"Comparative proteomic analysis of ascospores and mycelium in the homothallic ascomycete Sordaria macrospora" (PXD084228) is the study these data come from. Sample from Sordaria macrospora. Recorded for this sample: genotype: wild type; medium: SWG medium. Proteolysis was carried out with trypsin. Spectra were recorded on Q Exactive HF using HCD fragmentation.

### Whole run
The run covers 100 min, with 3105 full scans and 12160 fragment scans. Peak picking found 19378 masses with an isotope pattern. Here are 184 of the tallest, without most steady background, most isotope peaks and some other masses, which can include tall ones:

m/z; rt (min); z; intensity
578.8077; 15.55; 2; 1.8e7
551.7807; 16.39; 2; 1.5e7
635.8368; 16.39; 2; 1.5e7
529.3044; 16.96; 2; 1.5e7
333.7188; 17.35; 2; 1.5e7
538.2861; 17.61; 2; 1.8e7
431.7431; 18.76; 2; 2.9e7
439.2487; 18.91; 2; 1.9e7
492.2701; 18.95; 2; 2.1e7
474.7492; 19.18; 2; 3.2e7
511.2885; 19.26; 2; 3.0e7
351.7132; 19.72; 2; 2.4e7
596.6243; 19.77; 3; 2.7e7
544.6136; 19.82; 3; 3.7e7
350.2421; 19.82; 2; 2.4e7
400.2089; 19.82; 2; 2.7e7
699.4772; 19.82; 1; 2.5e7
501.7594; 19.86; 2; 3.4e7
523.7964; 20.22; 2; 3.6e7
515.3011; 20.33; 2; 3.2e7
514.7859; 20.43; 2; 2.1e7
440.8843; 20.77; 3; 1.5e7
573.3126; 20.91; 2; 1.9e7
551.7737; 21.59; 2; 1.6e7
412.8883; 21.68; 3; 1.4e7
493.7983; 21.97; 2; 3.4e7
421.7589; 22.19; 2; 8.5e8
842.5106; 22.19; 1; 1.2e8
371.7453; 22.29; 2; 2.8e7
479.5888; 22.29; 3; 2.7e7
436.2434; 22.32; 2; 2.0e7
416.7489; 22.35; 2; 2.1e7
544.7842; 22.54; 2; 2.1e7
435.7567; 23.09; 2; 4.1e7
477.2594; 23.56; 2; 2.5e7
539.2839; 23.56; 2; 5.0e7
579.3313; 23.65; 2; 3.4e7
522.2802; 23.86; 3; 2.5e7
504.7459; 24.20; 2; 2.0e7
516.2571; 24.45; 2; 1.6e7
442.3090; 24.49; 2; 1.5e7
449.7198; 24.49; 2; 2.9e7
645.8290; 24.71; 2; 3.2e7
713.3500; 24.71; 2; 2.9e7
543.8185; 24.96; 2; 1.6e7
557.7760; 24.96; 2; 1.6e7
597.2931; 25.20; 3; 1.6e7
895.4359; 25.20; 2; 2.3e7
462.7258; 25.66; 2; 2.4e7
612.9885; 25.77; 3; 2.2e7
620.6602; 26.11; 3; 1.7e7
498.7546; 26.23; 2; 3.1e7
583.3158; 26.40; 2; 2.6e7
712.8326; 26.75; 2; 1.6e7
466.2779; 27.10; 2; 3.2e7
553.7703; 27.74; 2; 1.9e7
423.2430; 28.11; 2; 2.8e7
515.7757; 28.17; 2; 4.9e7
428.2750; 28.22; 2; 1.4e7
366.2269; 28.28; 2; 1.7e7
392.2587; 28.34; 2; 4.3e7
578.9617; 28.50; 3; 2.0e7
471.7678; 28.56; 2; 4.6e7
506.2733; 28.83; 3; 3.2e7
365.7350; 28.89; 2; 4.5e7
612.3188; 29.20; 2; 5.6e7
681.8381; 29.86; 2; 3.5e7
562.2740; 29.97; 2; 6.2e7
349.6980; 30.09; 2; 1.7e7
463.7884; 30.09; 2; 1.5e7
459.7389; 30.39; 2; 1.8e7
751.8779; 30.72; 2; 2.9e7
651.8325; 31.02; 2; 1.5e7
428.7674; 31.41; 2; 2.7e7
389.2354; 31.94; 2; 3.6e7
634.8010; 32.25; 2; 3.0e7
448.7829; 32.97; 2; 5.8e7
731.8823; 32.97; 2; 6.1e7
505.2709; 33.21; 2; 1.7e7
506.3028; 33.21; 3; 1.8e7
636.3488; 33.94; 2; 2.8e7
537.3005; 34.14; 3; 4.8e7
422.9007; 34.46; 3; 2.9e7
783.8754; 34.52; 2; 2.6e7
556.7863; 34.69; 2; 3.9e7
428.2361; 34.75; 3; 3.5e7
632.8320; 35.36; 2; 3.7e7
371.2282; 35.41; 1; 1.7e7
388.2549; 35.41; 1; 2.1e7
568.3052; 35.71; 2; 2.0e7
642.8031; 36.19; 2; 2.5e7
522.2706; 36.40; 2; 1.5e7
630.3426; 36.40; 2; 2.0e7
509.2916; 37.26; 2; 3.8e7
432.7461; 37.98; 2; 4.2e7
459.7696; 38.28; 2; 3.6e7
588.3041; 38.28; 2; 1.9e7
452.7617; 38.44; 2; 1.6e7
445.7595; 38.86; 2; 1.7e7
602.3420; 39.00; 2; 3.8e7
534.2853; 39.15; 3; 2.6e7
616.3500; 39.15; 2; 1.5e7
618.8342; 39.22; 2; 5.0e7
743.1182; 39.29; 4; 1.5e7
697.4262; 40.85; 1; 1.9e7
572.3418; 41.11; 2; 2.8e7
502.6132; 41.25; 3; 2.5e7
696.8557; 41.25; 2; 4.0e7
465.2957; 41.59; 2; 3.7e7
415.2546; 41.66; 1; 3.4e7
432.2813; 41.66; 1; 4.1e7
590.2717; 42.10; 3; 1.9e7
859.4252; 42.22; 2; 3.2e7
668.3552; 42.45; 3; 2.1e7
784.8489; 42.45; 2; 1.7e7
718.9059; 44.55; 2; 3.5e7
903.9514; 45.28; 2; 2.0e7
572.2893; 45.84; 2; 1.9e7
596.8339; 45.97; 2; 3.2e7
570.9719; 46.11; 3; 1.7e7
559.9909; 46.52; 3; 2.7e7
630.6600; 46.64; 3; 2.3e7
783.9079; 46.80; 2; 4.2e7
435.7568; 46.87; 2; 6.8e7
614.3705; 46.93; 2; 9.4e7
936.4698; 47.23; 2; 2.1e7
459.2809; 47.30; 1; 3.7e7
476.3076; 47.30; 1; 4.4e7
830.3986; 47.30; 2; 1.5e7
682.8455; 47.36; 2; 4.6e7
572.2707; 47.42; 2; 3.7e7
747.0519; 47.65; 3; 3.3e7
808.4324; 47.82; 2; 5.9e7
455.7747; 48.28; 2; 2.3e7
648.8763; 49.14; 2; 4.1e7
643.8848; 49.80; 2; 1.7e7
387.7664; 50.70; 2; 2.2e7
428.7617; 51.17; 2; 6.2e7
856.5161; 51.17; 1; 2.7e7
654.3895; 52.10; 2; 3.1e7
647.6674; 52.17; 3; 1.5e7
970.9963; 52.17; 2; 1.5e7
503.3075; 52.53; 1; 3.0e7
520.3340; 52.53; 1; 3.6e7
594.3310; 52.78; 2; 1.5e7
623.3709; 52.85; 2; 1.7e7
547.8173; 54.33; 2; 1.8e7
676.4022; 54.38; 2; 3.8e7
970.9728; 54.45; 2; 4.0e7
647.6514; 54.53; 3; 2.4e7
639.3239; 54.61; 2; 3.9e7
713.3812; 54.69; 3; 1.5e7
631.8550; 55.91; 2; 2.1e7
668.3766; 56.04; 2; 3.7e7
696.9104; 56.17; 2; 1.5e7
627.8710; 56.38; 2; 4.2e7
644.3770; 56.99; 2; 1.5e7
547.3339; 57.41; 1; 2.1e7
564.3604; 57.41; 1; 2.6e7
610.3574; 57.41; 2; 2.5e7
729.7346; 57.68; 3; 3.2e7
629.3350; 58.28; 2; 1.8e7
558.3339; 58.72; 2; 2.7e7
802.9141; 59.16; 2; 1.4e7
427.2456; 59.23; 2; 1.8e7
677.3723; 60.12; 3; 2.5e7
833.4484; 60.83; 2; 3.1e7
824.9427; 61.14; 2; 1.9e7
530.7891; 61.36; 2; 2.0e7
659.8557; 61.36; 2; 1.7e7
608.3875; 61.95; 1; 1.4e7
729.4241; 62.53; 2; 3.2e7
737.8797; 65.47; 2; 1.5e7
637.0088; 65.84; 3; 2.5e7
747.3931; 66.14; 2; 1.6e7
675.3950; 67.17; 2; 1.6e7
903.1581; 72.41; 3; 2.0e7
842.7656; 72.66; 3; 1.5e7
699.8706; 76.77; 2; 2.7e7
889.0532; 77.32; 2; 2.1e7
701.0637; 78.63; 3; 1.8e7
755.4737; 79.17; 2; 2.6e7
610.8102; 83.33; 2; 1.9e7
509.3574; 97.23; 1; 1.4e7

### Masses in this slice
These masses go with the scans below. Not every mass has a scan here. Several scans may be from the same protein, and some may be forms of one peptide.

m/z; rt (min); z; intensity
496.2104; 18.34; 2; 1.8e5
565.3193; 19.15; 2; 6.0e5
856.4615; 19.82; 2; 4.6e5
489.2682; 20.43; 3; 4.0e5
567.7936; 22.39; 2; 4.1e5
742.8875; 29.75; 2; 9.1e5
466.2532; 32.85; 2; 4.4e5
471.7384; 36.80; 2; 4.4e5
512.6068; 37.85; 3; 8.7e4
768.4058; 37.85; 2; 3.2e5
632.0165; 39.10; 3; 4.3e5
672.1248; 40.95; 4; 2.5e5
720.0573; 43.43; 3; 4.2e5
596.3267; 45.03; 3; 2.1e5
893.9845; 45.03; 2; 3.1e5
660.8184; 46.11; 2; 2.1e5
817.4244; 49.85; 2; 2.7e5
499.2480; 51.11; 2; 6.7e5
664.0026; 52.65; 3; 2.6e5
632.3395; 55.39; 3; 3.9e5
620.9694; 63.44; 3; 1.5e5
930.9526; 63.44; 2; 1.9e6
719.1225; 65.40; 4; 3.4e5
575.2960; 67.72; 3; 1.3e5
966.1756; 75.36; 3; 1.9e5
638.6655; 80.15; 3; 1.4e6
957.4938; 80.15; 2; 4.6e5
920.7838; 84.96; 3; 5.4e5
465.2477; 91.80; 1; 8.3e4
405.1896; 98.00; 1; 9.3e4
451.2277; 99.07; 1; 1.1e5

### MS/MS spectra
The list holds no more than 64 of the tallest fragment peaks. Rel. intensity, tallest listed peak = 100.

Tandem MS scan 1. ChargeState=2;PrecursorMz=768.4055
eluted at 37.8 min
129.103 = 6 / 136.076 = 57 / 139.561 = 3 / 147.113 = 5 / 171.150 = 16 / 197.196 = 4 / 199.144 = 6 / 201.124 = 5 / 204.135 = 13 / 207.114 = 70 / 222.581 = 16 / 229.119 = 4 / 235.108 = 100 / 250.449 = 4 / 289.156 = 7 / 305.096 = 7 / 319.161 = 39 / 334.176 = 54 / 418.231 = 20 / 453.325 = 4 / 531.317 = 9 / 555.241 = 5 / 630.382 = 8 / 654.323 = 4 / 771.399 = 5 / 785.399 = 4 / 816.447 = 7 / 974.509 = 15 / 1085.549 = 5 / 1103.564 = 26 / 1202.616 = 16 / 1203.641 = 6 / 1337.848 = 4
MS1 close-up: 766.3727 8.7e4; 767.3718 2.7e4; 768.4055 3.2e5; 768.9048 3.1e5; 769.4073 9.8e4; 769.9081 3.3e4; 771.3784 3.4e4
Peptide call: AYVVEGTGEVLVN(deam)GK
Reliability: very high, 99%
Peak annotations:
235.108 b2
207.114 a2
136.076 immonium Y
334.176 b3
319.161 y3
1103.564 y11
418.231 y4
171.150 internal VV-CO
1202.616 y12
974.509 y10
204.135 y2
531.317 y5
630.382 y6
816.447 y8
199.144 internal VV
129.103 y1-H2O
1085.549 y11-H2O
147.113 y1
201.124 internal VE-CO
229.119 internal VE

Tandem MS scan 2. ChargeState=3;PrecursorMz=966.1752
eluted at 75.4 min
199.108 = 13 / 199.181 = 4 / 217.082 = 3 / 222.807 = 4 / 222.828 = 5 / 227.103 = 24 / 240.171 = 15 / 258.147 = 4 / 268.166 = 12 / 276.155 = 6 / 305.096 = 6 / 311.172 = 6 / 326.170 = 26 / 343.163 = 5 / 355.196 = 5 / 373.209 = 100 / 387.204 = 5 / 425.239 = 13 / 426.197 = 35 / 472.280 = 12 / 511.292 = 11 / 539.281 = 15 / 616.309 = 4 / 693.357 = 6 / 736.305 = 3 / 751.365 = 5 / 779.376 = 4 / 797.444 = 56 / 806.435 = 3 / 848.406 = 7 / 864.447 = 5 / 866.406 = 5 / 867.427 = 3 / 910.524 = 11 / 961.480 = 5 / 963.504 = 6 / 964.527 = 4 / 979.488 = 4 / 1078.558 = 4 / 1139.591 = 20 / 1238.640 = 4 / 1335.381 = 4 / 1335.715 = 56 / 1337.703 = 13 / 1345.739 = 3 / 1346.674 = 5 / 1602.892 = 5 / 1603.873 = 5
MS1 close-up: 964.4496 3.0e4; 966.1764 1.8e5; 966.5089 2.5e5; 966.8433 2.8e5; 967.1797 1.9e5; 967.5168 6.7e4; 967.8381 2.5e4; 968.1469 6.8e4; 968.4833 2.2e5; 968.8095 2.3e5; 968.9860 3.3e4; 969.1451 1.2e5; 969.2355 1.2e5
Peptide call: ILC(cam)ATGYSLVSEPGLPVNDIPEVVPEK
Reliability: very high, 99%
Peak annotations:
373.209 y3
1335.715 y12
797.444 y7
426.197 internal PVND
326.170 internal DIP
227.103 internal EP
1139.591 y10
539.281 internal PVNDI
425.239 internal PEVV
199.108 internal EP-CO
472.280 y4
268.166 internal PGL
910.524 y8
848.406 b8-H2O
276.155 y2
311.172 internal PVN
1602.892 y15
355.196 y3-H2O
387.204 b3
866.406 b8
343.163 internal NDI
961.480 b9-H2O
616.309 b6
1078.558 b10
199.181 a2
258.147 y2-H2O
979.488 b9
779.376 b7
217.082 internal SE

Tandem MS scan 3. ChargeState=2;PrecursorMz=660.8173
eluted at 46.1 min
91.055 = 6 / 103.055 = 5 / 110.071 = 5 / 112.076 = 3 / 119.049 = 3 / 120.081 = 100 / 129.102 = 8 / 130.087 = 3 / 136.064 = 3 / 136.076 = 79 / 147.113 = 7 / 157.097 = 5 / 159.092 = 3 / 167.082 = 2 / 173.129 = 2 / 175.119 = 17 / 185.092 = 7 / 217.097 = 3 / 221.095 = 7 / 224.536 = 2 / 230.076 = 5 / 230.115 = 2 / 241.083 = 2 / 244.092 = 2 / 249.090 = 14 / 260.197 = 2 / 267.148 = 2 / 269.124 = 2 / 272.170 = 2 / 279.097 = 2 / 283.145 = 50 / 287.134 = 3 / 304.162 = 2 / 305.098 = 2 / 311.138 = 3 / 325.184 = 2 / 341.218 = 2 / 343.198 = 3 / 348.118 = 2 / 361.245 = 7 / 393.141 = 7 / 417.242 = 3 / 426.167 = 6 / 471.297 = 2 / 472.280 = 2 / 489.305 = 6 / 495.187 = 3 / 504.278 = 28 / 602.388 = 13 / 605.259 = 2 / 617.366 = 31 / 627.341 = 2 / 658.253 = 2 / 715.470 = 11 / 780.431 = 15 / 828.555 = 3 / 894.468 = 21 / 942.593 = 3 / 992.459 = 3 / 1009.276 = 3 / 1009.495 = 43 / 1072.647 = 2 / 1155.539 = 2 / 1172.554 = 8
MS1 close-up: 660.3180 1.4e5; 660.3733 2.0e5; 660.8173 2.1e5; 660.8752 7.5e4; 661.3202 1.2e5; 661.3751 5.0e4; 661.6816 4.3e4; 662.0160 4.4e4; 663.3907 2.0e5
Peptide call: FYDNYLSLER via the M+1 peak
Reliability: very high, 99%
Peak annotations:
120.081 immonium F
136.076 immonium Y
283.145 a2
1009.495 y8
617.366 y5
504.278 y4
894.468 y7
175.119 y1
780.431 y6
1172.554 y9
393.141 internal YDN
426.167 b3
230.076 internal DN
992.459 y8-NH3
311.138 b2
417.242 y3
287.134 y2-NH3
279.097 internal YD
1155.539 y9-NH3
304.162 y2

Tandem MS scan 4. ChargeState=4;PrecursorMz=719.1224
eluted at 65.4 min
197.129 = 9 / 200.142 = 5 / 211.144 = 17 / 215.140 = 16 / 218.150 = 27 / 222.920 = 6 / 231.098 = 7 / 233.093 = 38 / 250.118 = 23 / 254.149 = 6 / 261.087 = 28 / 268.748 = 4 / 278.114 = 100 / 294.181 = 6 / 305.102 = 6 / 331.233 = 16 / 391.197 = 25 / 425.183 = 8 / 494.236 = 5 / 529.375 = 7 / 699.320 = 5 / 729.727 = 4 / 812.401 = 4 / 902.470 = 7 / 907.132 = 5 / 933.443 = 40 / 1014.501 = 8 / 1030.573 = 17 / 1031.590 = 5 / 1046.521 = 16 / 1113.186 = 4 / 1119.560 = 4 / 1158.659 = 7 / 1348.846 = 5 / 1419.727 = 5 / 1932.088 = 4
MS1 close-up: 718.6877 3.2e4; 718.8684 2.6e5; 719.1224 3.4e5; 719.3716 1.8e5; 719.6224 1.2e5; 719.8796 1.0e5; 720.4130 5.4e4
Peptide call: YNFPLTEEELDTYVKKEEDVVIAK via the M+1 peak
Reliability: high, 90%
Peak annotations:
278.114 b2
261.087 b2-NH3
218.150 y2
250.118 a2
1030.573 y9
211.144 internal PL
331.233 y3
215.140 internal LT
197.129 internal LT-H2O
425.183 b3
231.098 internal TE
529.375 y5
902.470 y8
1158.659 y10
699.320 internal PLTEEE
1119.560 y19 2+

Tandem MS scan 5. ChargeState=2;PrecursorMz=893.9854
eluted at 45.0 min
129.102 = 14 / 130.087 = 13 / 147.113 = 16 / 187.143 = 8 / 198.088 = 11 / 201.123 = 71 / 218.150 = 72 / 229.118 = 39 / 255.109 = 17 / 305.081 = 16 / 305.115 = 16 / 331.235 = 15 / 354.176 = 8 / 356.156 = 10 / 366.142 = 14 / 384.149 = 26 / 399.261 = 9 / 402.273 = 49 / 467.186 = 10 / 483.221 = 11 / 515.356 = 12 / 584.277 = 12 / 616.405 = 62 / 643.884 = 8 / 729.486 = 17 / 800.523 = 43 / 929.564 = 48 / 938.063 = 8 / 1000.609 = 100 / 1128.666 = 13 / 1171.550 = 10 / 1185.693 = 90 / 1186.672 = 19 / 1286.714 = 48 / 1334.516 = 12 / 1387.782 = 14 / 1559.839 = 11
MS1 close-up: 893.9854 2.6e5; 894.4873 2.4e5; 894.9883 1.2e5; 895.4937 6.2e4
Peptide call: VEGGGTTGQAEAITLAIAK
Reliability: very high, 99%
Peak annotations:
1000.609 y10
1185.693 y12
218.150 y2
201.123 a2
616.405 y6
402.273 y4
1286.714 y13
929.564 y9
800.523 y8
229.118 b2
729.486 y7
147.113 y1
331.235 y3
129.102 y1-H2O
1387.782 y14
130.087 y1-NH3
1128.666 y11
584.277 b7-H2O
515.356 y5
483.221 b6-H2O
1171.550 b13
399.261 internal AITL

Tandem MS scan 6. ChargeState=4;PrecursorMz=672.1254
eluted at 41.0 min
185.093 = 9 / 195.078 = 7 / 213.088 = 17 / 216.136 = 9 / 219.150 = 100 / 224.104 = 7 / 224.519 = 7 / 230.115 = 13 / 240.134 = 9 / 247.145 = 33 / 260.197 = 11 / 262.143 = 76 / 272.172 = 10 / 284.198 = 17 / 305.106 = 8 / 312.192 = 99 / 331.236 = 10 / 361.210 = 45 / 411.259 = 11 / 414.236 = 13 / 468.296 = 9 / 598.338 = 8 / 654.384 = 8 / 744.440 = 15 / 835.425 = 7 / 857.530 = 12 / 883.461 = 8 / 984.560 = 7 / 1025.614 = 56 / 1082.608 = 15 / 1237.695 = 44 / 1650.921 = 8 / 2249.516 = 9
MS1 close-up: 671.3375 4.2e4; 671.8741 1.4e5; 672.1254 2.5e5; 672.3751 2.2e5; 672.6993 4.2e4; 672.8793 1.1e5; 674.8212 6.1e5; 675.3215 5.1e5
Peptide call: VFSAATSLEKPTSKPDPAIYLHALK via the M+1 peak
Reliability: high, 90%
Peak annotations:
219.150 a2
1025.614 y9
1237.695 y11
247.145 b2
213.088 internal PD
744.440 y6
230.115 internal SAA
414.236 internal KPTS
857.530 y7
260.197 y2
331.236 y3
216.136 internal SK
185.093 internal PD-CO
468.296 y4
1650.921 y15

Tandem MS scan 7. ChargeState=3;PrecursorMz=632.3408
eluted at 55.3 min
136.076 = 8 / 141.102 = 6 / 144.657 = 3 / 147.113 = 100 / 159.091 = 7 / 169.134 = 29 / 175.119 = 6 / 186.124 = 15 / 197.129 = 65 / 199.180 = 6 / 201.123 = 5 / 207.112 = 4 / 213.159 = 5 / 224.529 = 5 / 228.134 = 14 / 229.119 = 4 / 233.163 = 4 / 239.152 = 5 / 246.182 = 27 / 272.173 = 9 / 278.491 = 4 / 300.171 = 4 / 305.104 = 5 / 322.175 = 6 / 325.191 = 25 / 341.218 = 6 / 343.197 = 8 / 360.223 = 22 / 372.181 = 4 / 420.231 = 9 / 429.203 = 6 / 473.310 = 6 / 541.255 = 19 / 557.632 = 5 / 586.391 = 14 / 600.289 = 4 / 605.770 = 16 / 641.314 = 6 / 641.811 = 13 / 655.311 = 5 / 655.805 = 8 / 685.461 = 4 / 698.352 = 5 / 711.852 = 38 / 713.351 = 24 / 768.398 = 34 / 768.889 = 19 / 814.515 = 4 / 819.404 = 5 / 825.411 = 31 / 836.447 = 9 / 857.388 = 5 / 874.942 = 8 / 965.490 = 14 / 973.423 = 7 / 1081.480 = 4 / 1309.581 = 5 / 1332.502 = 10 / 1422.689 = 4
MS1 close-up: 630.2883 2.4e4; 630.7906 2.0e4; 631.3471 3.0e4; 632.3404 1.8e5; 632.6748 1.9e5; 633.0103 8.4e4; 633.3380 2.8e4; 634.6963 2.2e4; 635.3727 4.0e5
Peptide call: none found

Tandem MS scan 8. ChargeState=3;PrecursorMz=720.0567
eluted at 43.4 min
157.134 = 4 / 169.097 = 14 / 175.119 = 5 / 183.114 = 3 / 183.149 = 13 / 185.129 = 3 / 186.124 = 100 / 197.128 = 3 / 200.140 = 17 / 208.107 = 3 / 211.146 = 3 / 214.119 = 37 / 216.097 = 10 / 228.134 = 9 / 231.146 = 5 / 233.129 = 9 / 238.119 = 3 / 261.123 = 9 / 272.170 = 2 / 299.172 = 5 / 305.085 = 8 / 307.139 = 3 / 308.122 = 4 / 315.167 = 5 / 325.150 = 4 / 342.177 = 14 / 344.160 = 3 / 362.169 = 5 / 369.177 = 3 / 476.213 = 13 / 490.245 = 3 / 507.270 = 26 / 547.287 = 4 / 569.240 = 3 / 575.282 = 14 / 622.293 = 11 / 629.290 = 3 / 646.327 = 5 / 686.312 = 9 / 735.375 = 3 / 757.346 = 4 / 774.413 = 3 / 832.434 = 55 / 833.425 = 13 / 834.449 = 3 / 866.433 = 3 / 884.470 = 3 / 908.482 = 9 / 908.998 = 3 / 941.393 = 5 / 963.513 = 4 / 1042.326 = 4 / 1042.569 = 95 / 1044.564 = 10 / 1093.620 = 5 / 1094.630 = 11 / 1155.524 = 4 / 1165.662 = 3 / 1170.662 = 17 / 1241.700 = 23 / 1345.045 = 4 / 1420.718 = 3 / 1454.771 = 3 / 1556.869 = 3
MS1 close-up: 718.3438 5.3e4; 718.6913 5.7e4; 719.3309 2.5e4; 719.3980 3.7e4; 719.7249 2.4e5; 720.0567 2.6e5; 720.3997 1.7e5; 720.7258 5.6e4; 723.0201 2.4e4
Peptide call: NVQPYTNVAKPIPIDQFGR via the M+1 peak
Reliability: very high, 99%
Peak annotations:
186.124 a2
1042.569 y9
832.434 y7
214.119 b2
507.270 y4
1241.700 y11
1170.662 y10
200.140 internal AK
575.282 internal PYTNV
342.177 b3
476.213 internal PYTN
183.149 internal PI-CO
622.293 y5
216.097 internal TN
228.134 internal VQ
261.123 internal PY
233.129 internal PY-CO
686.312 b6-NH3
908.482 y16 2+
362.169 internal PYT
175.119 y1
315.167 internal TNV
963.513 b17 2+
325.150 b3-NH3
735.375 y6
211.146 internal PI
490.245 y4-NH3
344.160 internal PYT-H2O

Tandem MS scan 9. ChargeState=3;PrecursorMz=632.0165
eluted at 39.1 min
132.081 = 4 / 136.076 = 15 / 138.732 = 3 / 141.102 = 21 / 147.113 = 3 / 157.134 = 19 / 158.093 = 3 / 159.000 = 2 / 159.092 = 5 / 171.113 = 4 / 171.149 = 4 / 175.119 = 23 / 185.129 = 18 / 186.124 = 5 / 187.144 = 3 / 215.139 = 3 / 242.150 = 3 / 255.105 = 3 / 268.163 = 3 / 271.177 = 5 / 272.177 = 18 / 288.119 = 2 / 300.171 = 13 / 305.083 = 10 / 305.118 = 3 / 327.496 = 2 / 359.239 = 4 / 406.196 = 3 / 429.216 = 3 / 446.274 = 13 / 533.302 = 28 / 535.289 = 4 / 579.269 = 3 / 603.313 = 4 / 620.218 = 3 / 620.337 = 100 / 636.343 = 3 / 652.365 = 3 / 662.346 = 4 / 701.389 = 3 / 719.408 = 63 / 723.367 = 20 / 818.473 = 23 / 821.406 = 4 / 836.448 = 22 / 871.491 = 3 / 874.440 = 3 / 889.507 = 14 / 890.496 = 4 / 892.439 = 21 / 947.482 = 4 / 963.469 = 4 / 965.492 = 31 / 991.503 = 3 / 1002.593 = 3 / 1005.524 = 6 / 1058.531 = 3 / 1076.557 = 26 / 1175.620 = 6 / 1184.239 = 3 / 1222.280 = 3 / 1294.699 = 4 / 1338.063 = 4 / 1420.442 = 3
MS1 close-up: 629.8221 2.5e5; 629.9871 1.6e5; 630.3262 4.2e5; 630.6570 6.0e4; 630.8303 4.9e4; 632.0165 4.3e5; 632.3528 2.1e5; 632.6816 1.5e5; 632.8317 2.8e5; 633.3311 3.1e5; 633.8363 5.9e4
Peptide call: LATEGKYELAVVSSSALR
Reliability: very high, 99%
Peak annotations:
620.337 y6
719.408 y7
533.302 y5
1076.557 b10
175.119 y1
818.473 y8
892.439 b8
157.134 a2
185.129 b2
136.076 immonium Y
889.507 y9
446.274 y4
1175.620 b11
1005.524 b9
271.177 y2-NH3
186.124 internal GK
603.313 y6-NH3
359.239 y3
171.113 internal AV
1294.699 y12
158.093 y1-NH3
406.196 internal YEL
1058.531 b10-H2O
268.163 b3-H2O
874.440 b8-H2O
701.389 y7-H2O
871.491 y9-H2O
1002.593 y10
288.119 internal TEG
Probably mixed in: LWELSTGTTTR (2+), giving b2 300.171, b3 429.216, y7 723.367, y8 836.448, y9 965.492

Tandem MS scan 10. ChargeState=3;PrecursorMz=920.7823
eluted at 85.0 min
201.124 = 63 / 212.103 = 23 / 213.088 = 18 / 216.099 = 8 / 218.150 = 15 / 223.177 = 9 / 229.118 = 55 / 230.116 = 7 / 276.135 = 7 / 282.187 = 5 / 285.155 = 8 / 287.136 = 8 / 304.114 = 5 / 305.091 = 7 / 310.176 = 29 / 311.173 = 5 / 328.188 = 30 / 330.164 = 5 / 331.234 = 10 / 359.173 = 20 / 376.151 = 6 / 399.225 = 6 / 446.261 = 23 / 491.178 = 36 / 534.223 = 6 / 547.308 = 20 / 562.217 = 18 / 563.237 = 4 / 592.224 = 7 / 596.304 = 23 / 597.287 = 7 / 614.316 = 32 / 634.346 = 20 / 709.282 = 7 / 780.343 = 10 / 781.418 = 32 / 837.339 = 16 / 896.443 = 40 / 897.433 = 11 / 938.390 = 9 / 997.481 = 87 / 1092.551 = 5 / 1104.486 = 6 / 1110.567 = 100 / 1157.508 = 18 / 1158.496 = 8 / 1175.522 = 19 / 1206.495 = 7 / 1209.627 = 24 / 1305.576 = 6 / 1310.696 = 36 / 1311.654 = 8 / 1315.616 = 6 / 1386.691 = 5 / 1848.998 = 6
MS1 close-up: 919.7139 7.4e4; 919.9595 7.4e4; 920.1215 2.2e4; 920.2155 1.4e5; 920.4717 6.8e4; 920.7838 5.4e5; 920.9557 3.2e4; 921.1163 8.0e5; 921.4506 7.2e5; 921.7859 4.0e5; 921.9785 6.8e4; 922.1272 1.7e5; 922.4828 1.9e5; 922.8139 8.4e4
Peptide call: EVVANTPDYDAFQTVLTDFSTDLAK
Reliability: very high, 99%
Peak annotations:
1110.567 y10
997.481 y9
201.124 a2
229.118 b2
896.443 y8
1310.696 y12
491.178 internal PDYD
781.418 y7
614.316 b6
328.188 b3
310.176 b3-H2O
1209.627 y11
596.304 b6-H2O
446.261 y4
634.346 y6
547.308 y5
1175.522 b11
1157.508 b11-H2O
213.088 internal PD
562.217 internal PDYDA
218.150 y2
331.234 y3
285.155 internal VAN
1158.496 b11-NH3
287.136 internal ANT
216.099 internal NT
276.135 internal FQ
597.287 b6-NH3
709.282 internal PDYDAF
1305.576 b12-NH3
1104.486 b10
399.225 b4
376.151 internal PDY
330.164 internal LTD
1092.551 y10-H2O
304.114 internal STD

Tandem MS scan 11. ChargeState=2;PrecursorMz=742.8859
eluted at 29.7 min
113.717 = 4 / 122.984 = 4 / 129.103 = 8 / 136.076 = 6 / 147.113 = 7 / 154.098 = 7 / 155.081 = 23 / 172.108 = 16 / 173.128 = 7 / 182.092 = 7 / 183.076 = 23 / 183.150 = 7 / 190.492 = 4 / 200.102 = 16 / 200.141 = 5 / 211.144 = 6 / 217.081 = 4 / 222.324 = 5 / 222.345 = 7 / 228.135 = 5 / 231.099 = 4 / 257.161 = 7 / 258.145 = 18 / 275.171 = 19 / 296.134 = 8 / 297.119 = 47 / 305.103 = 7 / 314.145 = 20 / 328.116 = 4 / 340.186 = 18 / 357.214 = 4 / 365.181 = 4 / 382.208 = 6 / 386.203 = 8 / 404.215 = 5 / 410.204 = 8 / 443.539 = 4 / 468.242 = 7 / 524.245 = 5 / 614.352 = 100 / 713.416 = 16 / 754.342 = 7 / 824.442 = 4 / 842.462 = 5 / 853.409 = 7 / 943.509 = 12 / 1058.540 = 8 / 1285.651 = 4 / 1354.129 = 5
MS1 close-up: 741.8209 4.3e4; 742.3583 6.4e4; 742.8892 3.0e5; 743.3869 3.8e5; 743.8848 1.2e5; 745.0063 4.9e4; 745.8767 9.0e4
Peptide call: QANLDTEVPLEQK
Reliability: very high, 99%
Peak annotations:
614.352 y5
297.119 b3-NH3
183.076 b2-NH3
314.145 b3
275.171 y2
258.145 y2-NH3
340.186 internal PLE
172.108 a2
713.416 y6
200.102 b2
943.509 y8
386.203 y3-H2O
129.103 y1-H2O
296.134 b3-H2O
410.204 b4-NH3
1058.540 y9
182.092 b2-H2O
257.161 y2-H2O
468.242 internal PLEQ
853.409 b8-H2O
754.342 b7-H2O
147.113 y1
183.150 internal PL-CO
211.144 internal PL
200.141 internal NL-CO
404.215 y3
228.135 internal NL
524.245 b5-H2O
842.462 y7
1285.651 y11
231.099 internal TE
217.081 internal DT
824.442 y7-H2O
357.214 y6 2+

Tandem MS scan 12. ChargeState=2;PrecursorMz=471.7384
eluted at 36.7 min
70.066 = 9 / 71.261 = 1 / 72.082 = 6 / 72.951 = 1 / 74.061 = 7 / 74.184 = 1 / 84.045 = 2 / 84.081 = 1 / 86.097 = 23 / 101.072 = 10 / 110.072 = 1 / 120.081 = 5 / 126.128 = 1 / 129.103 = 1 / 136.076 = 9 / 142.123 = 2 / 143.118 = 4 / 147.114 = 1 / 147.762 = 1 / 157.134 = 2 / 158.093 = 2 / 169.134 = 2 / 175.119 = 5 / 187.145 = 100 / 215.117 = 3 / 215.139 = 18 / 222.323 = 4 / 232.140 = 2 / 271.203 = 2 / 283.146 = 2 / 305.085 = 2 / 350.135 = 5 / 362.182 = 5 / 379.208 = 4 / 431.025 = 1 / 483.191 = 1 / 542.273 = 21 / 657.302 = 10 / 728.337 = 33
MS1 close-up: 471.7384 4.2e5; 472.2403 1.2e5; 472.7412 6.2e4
Peptide call: TLADYFGR
Reliability: very high, 99%
Peak annotations:
187.145 a2
728.337 y6
86.097 immonium L/I
542.273 y4
215.139 b2
657.302 y5
136.076 immonium Y
74.061 a1
175.119 y1
362.182 y3-NH3
120.081 immonium F
350.135 internal ADY
379.208 y3
215.117 y2-NH3
158.093 y1-NH3
232.140 y2
483.191 internal DYFG

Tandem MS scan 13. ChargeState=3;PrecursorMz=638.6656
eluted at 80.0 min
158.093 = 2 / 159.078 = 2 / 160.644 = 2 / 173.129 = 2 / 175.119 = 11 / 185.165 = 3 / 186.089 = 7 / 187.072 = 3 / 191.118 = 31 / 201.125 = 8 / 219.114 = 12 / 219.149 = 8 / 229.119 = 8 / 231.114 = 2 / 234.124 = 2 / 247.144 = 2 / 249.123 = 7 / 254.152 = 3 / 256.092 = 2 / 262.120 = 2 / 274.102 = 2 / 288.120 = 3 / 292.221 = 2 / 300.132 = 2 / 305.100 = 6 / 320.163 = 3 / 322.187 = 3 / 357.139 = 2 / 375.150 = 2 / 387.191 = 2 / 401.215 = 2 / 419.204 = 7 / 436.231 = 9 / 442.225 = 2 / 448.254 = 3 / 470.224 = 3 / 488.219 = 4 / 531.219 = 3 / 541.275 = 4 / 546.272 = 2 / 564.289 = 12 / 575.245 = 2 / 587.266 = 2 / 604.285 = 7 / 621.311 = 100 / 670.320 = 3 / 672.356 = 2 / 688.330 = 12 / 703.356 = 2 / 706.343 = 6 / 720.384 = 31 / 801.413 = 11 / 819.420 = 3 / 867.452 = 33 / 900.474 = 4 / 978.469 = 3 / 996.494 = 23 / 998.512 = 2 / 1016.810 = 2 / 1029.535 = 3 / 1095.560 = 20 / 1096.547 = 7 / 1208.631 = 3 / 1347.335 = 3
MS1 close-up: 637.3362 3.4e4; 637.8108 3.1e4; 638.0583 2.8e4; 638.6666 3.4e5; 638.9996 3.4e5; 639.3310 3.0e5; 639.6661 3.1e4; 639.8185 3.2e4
Peptide call: AFTGESLIVEFVGQNFR
Reliability: very high, 99%
Peak annotations:
621.311 y5
867.452 y7
720.384 y6
191.118 a2
996.494 y8
1095.560 y9
219.114 b2
688.330 b7-H2O
564.289 y4
175.119 y1
801.413 b8-H2O
436.231 y3
201.125 internal SL
229.119 internal VE
219.149 internal FV-CO
604.285 y5-NH3
419.204 y3-NH3
249.123 internal FT
186.089 internal GQ
706.343 b7
900.474 b9-H2O
488.219 b5-H2O
288.120 internal TGE
322.187 y2
320.163 b3
1208.631 y10
819.420 b8
1029.535 b10-H2O
187.072 internal GE
262.120 internal NF
234.124 internal NF-CO
387.191 internal GESL
158.093 y1-NH3
375.150 internal TGES
703.356 y6-NH3
231.114 internal FT-H2O
256.092 internal GES-H2O
575.245 b6-H2O
300.132 internal GQN
159.078 internal TG
274.102 internal GES
173.129 internal SL-CO
247.144 internal FV

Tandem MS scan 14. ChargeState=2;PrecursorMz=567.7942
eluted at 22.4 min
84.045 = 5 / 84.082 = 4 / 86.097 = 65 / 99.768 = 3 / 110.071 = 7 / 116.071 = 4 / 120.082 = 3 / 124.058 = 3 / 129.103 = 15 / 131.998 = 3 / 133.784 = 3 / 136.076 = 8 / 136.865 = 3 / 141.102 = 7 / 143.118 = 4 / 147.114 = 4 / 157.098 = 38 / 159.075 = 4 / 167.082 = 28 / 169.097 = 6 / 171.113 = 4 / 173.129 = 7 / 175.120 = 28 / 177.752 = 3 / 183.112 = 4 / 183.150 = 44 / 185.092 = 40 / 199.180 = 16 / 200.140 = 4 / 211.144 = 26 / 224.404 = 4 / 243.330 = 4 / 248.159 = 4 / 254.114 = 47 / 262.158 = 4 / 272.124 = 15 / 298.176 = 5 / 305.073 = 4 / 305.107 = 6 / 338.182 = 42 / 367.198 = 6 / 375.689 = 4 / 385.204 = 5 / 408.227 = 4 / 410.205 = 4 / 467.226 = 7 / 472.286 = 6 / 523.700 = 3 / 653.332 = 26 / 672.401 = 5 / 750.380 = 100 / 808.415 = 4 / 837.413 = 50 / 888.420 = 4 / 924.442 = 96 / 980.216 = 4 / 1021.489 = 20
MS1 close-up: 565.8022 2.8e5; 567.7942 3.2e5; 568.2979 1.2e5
Peptide call: LPSSPSVEYR
Reliability: very high, 99%
Peak annotations:
750.380 y6
924.442 y8
86.097 immonium L/I
837.413 y7
254.114 internal PSS-H2O
183.150 a2
338.182 y2
185.092 internal PS
157.098 internal PS-CO
175.120 y1
167.082 internal PS-H2O
211.144 b2
653.332 y5
1021.489 y9
272.124 internal PSS
136.076 immonium Y
467.226 y3
367.198 b4-H2O
385.204 b4
298.176 b3
84.045 immonium E-H2O
410.205 y7-H2O 2+
375.689 y6 2+

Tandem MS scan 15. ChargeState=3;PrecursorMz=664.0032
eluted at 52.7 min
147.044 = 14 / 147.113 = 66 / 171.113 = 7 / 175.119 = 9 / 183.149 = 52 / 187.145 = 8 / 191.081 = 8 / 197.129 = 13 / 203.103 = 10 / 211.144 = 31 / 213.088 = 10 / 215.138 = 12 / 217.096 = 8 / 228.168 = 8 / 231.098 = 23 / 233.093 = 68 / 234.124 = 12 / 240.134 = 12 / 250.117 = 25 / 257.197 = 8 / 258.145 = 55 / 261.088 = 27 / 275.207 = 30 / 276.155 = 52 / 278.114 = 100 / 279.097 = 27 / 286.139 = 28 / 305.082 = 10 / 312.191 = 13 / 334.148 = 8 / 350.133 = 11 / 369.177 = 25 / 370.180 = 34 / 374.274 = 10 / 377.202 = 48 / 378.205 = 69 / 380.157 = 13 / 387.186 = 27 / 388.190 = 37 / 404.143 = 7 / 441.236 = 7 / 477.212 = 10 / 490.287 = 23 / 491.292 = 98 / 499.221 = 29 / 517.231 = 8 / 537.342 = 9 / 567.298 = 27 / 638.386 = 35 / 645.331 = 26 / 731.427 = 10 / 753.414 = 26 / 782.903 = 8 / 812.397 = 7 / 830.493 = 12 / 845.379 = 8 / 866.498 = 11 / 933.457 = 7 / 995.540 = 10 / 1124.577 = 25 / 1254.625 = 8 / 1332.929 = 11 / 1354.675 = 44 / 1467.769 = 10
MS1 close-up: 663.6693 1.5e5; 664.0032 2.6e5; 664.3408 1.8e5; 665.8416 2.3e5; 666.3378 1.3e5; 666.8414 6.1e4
Peptide call: YNFPLTEEELDTYVKK via the M+1 peak
Reliability: very high, 99%
Peak annotations:
278.114 b2
147.113 y1
1354.675 y11
638.386 y5
275.207 y2
261.088 b2-NH3
753.414 y6
1124.577 y9
250.117 a2
312.191 internal PLT
866.498 y7
995.540 y8
374.274 y3
1467.769 y12
537.342 y4
257.197 y2-H2O
782.903 y13 2+
441.236 internal PLTE

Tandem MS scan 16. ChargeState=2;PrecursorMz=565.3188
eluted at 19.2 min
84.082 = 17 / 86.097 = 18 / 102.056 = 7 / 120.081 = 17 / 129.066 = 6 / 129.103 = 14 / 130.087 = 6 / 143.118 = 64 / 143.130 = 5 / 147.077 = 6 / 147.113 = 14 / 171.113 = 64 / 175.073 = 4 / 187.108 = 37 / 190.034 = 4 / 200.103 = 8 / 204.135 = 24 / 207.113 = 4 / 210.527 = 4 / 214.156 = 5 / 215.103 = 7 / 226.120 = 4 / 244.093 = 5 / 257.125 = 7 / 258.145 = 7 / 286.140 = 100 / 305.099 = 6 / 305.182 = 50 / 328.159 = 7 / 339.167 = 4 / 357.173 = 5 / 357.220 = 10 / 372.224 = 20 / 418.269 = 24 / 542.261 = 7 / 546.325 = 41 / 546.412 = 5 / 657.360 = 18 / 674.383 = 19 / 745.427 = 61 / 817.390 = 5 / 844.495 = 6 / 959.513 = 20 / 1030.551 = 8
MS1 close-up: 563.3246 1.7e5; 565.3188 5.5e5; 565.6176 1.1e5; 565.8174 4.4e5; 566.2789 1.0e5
Peptide call: VADVAQGAITGK
Reliability: very high, 99%
Peak annotations:
286.140 b3
143.118 a2
171.113 b2
745.427 y8
305.182 y3
546.325 y6
187.108 y2-NH3
204.135 y2
418.269 y4
959.513 y10
674.383 y7
657.360 y7-NH3
86.097 immonium L/I
84.082 immonium K-NH3
147.113 y1
129.103 y1-H2O
200.103 internal AQ
1030.551 y11
258.145 a3
257.125 internal AQG
215.103 internal DV
844.495 y9
129.066 internal GA
130.087 y1-NH3

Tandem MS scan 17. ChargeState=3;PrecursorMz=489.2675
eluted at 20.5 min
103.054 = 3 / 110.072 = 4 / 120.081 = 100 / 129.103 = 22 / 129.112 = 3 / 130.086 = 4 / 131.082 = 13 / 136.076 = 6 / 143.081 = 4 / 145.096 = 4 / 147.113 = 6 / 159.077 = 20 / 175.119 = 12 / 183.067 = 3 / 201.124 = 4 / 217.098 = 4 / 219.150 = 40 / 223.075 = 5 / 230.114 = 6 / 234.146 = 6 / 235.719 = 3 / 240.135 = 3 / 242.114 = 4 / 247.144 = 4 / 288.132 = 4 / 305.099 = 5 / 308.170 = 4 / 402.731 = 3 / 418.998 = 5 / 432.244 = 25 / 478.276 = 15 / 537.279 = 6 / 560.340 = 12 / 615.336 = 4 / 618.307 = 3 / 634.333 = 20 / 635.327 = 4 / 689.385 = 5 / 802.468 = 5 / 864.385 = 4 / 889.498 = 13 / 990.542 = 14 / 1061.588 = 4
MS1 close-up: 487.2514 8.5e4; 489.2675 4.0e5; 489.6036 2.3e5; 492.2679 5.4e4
Peptide call: VFSAATSLEKPTSK
Reliability: very high, 99%
Peak annotations:
120.081 immonium F
219.150 a2
432.244 y4
129.103 y1-H2O
159.077 internal SA
990.542 y9
889.498 y8
131.082 internal SA-CO
560.340 y5
230.114 internal SAA
147.113 y1
234.146 y2
802.468 y7
689.385 y6
201.124 internal SL
247.144 b2
1061.588 y10
130.086 y1-NH3
143.081 internal AA

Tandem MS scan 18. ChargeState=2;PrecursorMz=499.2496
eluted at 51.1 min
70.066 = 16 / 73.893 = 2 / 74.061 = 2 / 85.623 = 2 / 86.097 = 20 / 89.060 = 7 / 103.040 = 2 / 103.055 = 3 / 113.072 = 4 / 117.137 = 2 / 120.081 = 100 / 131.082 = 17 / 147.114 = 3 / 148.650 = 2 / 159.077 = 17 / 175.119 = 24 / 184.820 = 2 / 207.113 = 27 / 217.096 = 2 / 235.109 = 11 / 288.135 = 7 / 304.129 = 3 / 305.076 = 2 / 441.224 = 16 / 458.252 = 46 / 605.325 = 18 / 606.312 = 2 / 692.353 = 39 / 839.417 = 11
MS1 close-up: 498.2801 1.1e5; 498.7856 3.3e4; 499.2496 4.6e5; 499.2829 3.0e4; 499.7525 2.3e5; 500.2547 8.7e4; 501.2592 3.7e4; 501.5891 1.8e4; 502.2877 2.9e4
Peptide call: ASFSFPWR
Reliability: very high, 99%
Peak annotations:
120.081 immonium F
458.252 y3
692.353 y5
207.113 internal SF-CO
175.119 y1
605.325 y4
131.082 a2
159.077 b2
70.066 immonium P
441.224 y3-NH3
235.109 internal SF
839.417 y6
288.135 b3-H2O
217.096 internal SF-H2O

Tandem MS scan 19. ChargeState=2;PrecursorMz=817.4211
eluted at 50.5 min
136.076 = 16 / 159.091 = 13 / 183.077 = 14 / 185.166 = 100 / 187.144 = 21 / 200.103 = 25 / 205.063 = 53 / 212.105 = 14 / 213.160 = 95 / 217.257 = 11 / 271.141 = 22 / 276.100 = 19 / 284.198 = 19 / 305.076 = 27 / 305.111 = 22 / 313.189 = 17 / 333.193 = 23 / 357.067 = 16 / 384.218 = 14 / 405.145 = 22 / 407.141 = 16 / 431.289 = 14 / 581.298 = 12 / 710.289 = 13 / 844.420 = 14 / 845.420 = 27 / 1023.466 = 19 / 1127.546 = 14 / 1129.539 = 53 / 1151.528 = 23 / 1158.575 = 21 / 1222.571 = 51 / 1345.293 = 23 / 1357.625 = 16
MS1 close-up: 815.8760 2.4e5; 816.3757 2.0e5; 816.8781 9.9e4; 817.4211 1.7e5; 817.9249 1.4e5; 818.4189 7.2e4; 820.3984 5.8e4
Peptide call: VLAQAGASIIM(ox)DDWK
Reliability: very high, 99%
Peak annotations:
185.166 a2
213.160 b2
1222.571 y11
200.103 internal AQ
1151.528 y10
333.193 y2
271.141 internal AQA
1158.575 y11-CH4SO
1023.466 y8
284.198 b3
313.189 internal LAQ
710.289 y5
159.091 immonium W

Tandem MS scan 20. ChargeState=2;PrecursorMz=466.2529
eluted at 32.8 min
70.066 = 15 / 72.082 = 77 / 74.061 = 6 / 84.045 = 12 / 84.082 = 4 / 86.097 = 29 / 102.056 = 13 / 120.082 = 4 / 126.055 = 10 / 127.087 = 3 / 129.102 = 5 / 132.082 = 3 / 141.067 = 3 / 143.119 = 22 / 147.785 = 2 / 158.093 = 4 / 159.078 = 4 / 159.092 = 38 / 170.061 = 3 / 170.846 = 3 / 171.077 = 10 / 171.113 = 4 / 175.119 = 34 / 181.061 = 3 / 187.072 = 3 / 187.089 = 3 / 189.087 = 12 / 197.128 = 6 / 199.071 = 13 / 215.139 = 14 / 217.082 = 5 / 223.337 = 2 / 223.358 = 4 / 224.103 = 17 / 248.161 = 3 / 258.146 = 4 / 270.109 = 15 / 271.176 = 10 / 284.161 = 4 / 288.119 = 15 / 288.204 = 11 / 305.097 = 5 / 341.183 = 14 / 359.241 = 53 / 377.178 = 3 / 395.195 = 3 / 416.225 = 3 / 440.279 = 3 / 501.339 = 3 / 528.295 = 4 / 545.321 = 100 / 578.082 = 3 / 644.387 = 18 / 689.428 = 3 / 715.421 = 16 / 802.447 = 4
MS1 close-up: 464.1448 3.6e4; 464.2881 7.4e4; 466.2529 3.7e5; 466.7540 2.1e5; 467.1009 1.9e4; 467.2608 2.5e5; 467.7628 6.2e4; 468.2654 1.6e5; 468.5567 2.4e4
Peptide call: ESAVWALR
Reliability: very high, 99%
Peak annotations:
545.321 y4
72.082 immonium V
359.241 y3
159.092 immonium W
175.119 y1
86.097 immonium L/I
143.119 internal AV-CO
644.387 y5
715.421 y6
270.109 b3-H2O
288.119 b3
199.071 b2-H2O
102.056 a1
84.045 immonium E-H2O
189.087 a2
288.204 y2
271.176 y2-NH3
217.082 b2
158.093 y1-NH3
171.113 internal AV
159.078 internal SA
528.295 y4-NH3
258.146 internal SAV
141.067 internal SA-H2O

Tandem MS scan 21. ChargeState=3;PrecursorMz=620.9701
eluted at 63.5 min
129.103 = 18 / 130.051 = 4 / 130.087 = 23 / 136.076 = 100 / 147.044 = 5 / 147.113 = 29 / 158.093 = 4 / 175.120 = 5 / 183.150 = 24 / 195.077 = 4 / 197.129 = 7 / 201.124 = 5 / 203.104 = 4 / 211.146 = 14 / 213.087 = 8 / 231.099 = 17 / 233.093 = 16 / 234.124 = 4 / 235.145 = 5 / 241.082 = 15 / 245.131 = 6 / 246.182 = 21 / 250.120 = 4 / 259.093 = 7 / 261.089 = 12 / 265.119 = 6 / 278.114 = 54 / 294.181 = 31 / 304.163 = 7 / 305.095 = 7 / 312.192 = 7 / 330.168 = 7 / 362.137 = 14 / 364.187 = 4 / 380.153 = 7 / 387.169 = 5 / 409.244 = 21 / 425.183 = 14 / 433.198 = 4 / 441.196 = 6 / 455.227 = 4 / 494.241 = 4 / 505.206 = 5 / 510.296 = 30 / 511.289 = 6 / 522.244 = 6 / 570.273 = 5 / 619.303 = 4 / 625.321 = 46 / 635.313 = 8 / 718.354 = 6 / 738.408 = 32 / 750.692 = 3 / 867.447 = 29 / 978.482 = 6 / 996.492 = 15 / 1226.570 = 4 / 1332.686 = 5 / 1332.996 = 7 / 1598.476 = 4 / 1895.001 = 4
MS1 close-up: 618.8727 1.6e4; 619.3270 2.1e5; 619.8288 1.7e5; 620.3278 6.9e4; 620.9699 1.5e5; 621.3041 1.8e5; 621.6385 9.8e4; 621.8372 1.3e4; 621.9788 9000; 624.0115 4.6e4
Peptide call: YNFPLTEEELDTYVK
Reliability: very high, 99%
Peak annotations:
136.076 immonium Y
278.114 b2
625.321 y5
738.408 y6
294.181 internal PLT-H2O
510.296 y4
867.447 y7
147.113 y1
183.150 internal PL-CO
130.087 y1-NH3
246.182 y2
409.244 y3
129.103 y1-H2O
231.099 internal TE
241.082 internal EE-H2O
996.492 y8
211.146 internal PL
425.183 b3
261.089 b2-NH3
213.087 internal TE-H2O
259.093 internal EE
312.192 internal PLT
330.168 internal LDT
265.119 internal TY
245.131 internal FP
978.482 y8-H2O
718.354 b6-H2O
505.206 b4-NH3
250.120 a2
203.104 internal TE-CO
364.187 internal TYV
1226.570 y10

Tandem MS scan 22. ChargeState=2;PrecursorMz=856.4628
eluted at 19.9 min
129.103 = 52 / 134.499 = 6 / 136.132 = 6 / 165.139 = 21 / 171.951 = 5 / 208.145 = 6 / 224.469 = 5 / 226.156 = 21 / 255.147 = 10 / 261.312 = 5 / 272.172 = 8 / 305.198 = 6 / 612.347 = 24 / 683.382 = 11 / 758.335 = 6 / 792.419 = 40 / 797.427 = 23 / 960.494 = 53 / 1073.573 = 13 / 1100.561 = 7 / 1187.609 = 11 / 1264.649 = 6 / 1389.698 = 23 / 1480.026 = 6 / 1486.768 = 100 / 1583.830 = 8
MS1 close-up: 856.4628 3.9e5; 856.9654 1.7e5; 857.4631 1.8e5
Peptide call: KPPTTNIYNAPTAAPR
Reliability: very high, 99%
Peak annotations:
1486.768 y14
960.494 y9
792.419 y15 2+
612.347 y6
1389.698 y13
797.427 y8
226.156 b2
1073.573 y10
1187.609 y11
683.382 y7
255.147 y2-NH3
272.172 y2
1583.830 y15
1100.561 b10
208.145 b2-H2O
305.198 b3-H2O

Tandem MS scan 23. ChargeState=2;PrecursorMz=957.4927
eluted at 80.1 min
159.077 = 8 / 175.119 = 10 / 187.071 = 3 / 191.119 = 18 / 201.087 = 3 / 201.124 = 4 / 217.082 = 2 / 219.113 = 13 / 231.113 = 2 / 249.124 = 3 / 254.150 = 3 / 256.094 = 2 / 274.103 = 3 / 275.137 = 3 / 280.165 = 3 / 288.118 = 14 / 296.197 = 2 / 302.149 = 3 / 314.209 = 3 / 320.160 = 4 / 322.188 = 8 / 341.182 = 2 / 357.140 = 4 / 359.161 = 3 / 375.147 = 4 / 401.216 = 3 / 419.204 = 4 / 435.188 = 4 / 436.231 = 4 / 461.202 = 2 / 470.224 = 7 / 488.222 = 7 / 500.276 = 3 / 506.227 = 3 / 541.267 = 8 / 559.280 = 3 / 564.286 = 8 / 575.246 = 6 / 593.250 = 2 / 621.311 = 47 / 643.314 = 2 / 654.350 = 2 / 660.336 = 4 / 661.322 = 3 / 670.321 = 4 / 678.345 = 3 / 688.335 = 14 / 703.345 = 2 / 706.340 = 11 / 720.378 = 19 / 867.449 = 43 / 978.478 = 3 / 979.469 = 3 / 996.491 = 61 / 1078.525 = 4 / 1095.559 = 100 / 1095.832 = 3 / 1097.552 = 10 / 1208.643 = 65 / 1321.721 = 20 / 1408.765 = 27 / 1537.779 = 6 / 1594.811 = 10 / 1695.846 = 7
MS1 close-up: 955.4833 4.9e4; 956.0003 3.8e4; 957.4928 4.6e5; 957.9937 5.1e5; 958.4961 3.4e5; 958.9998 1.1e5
Same neutral mass as scan 13, in a different charge state and at about the same time. Shared peaks include that scan's y3, y4, y5, y6, y7, y8, y9 and y10.
Peptide call: AFTGESLIVEFVGQNFR
Reliability: very high, 99%
Peak annotations:
1095.559 y9
1208.643 y10
996.491 y8
621.311 y5
867.449 y7
1408.765 y12
1321.721 y11
720.378 y6
191.119 a2
688.335 b7-H2O
288.118 internal TGE
219.113 b2
706.340 b7
1594.811 y14
175.119 y1
564.286 y4
159.077 internal TG
322.188 y2
575.246 b6-H2O
320.160 b3
201.124 internal SL
435.188 internal FTGE
436.231 y3
1078.525 y9-NH3
419.204 y3-NH3
249.124 internal FT
187.071 internal GE
302.149 b3-H2O
678.345 a7
978.478 y8-H2O
274.103 internal GES
506.227 b5
314.209 internal SLI
979.469 y8-NH3
593.250 b6
217.082 internal ES
256.094 internal GES-H2O
296.197 internal SLI-H2O
703.345 y6-NH3
231.113 internal FT-H2O

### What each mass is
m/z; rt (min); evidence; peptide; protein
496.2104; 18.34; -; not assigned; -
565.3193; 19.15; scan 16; VADVAQGAITGK; General stress protein FMN-binding split barrel domain-containing protein (A0A8S8ZZU6)
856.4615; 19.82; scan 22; KPPTTNIYNAPTAAPR; Uncharacterized protein (A0A8S8ZLU2)
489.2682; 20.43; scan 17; VFSAATSLEKPTSK; Uncharacterized protein (A0A8S8ZY91)
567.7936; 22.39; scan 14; LPSSPSVEYR; Arginine biosynthesis bifunctional protein ArgJ, mitochondrial (A0A8S8ZZZ4)
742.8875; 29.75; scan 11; QANLDTEVPLEQK; General stress protein FMN-binding split barrel domain-containing protein (A0A8S8ZZU6)
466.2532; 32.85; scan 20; ESAVWALR; Small ribosomal subunit protein uS9m (A0A8S9A3G5)
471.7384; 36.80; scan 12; TLADYFGR; Small ribosomal subunit protein uS9m (A0A8S9A3G5)
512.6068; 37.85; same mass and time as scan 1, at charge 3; AYVVEGTGEVLVN(deam)GK; Small ribosomal subunit protein uS9m (A0A8S9A3G5)
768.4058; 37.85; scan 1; AYVVEGTGEVLVN(deam)GK; Small ribosomal subunit protein uS9m (A0A8S9A3G5)
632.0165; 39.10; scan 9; LATEGKYELAVVSSSALR; Uncharacterized protein (A0A8S8ZY91)
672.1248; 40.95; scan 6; VFSAATSLEKPTSKPDPAIYLHALK via the M+1 peak; Uncharacterized protein (A0A8S8ZY91)
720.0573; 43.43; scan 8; NVQPYTNVAKPIPIDQFGR via the M+1 peak; Small ribosomal subunit protein uS9m (A0A8S9A3G5)
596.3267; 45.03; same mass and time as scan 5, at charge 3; VEGGGTTGQAEAITLAIAK; Small ribosomal subunit protein uS9m (A0A8S9A3G5)
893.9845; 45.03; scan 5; VEGGGTTGQAEAITLAIAK; Small ribosomal subunit protein uS9m (A0A8S9A3G5)
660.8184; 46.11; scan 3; FYDNYLSLER via the M+1 peak; Small ribosomal subunit protein uS9m (A0A8S9A3G5)
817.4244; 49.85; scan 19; VLAQAGASIIM(ox)DDWK; Uncharacterized protein (A0A8S8ZY91)
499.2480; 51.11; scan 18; ASFSFPWR; Uncharacterized protein (A0A8S8ZLU2)
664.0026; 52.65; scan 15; YNFPLTEEELDTYVKK via the M+1 peak; Uncharacterized protein (A0A8S8ZY91)
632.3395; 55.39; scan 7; not assigned; -
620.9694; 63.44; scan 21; YNFPLTEEELDTYVK; Uncharacterized protein (A0A8S8ZY91)
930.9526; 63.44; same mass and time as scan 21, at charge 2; YNFPLTEEELDTYVK; Uncharacterized protein (A0A8S8ZY91)
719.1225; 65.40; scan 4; YNFPLTEEELDTYVKKEEDVVIAK via the M+1 peak; Uncharacterized protein (A0A8S8ZY91)
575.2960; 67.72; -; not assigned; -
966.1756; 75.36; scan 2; ILC(cam)ATGYSLVSEPGLPVNDIPEVVPEK; Arginine biosynthesis bifunctional protein ArgJ, mitochondrial (A0A8S8ZZZ4)
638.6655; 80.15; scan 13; AFTGESLIVEFVGQNFR; Uncharacterized protein (A0A8S8ZY91)
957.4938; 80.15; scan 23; AFTGESLIVEFVGQNFR; Uncharacterized protein (A0A8S8ZY91)
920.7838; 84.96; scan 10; EVVANTPDYDAFQTVLTDFSTDLAK; Arginine biosynthesis bifunctional protein ArgJ, mitochondrial (A0A8S8ZZZ4)
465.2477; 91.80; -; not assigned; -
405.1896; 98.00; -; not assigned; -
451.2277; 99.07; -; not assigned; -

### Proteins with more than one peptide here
- Scans 1, 3, 5, 8, 12 and 20: 6 peptides of Small ribosomal subunit protein uS9m (SMACR_02672, A0A8S9A3G5). These scans cover residues 93-102, 174-192, 206-228, 233-240 and 254-272 of its 317 residues.
- Scans 2, 10 and 14: 3 peptides of Arginine biosynthesis bifunctional protein ArgJ, mitochondrial (SMACR_03990, A0A8S8ZZZ4). These scans cover residues 213-222, 294-318 and 371-397 of its 469 residues.
- Scans 4, 6, 9, 13, 15, 17, 19, 21 and 23: 8 peptides of Uncharacterized protein (SMACR_02584, A0A8S8ZY91). These scans cover residues 44-60, 70-93, 111-128, 147-171 and 218-232 of its 246 residues.
- Scans 11 and 16: 2 peptides of General stress protein FMN-binding split barrel domain-containing protein (SMACR_00802, A0A8S8ZZU6). These scans cover residues 74-86 and 229-240 of its 262 residues.
- Scans 18 and 22: 2 peptides of Uncharacterized protein (SMACR_01072, A0A8S8ZLU2). These scans cover residues 78-93 and 109-116 of its 268 residues.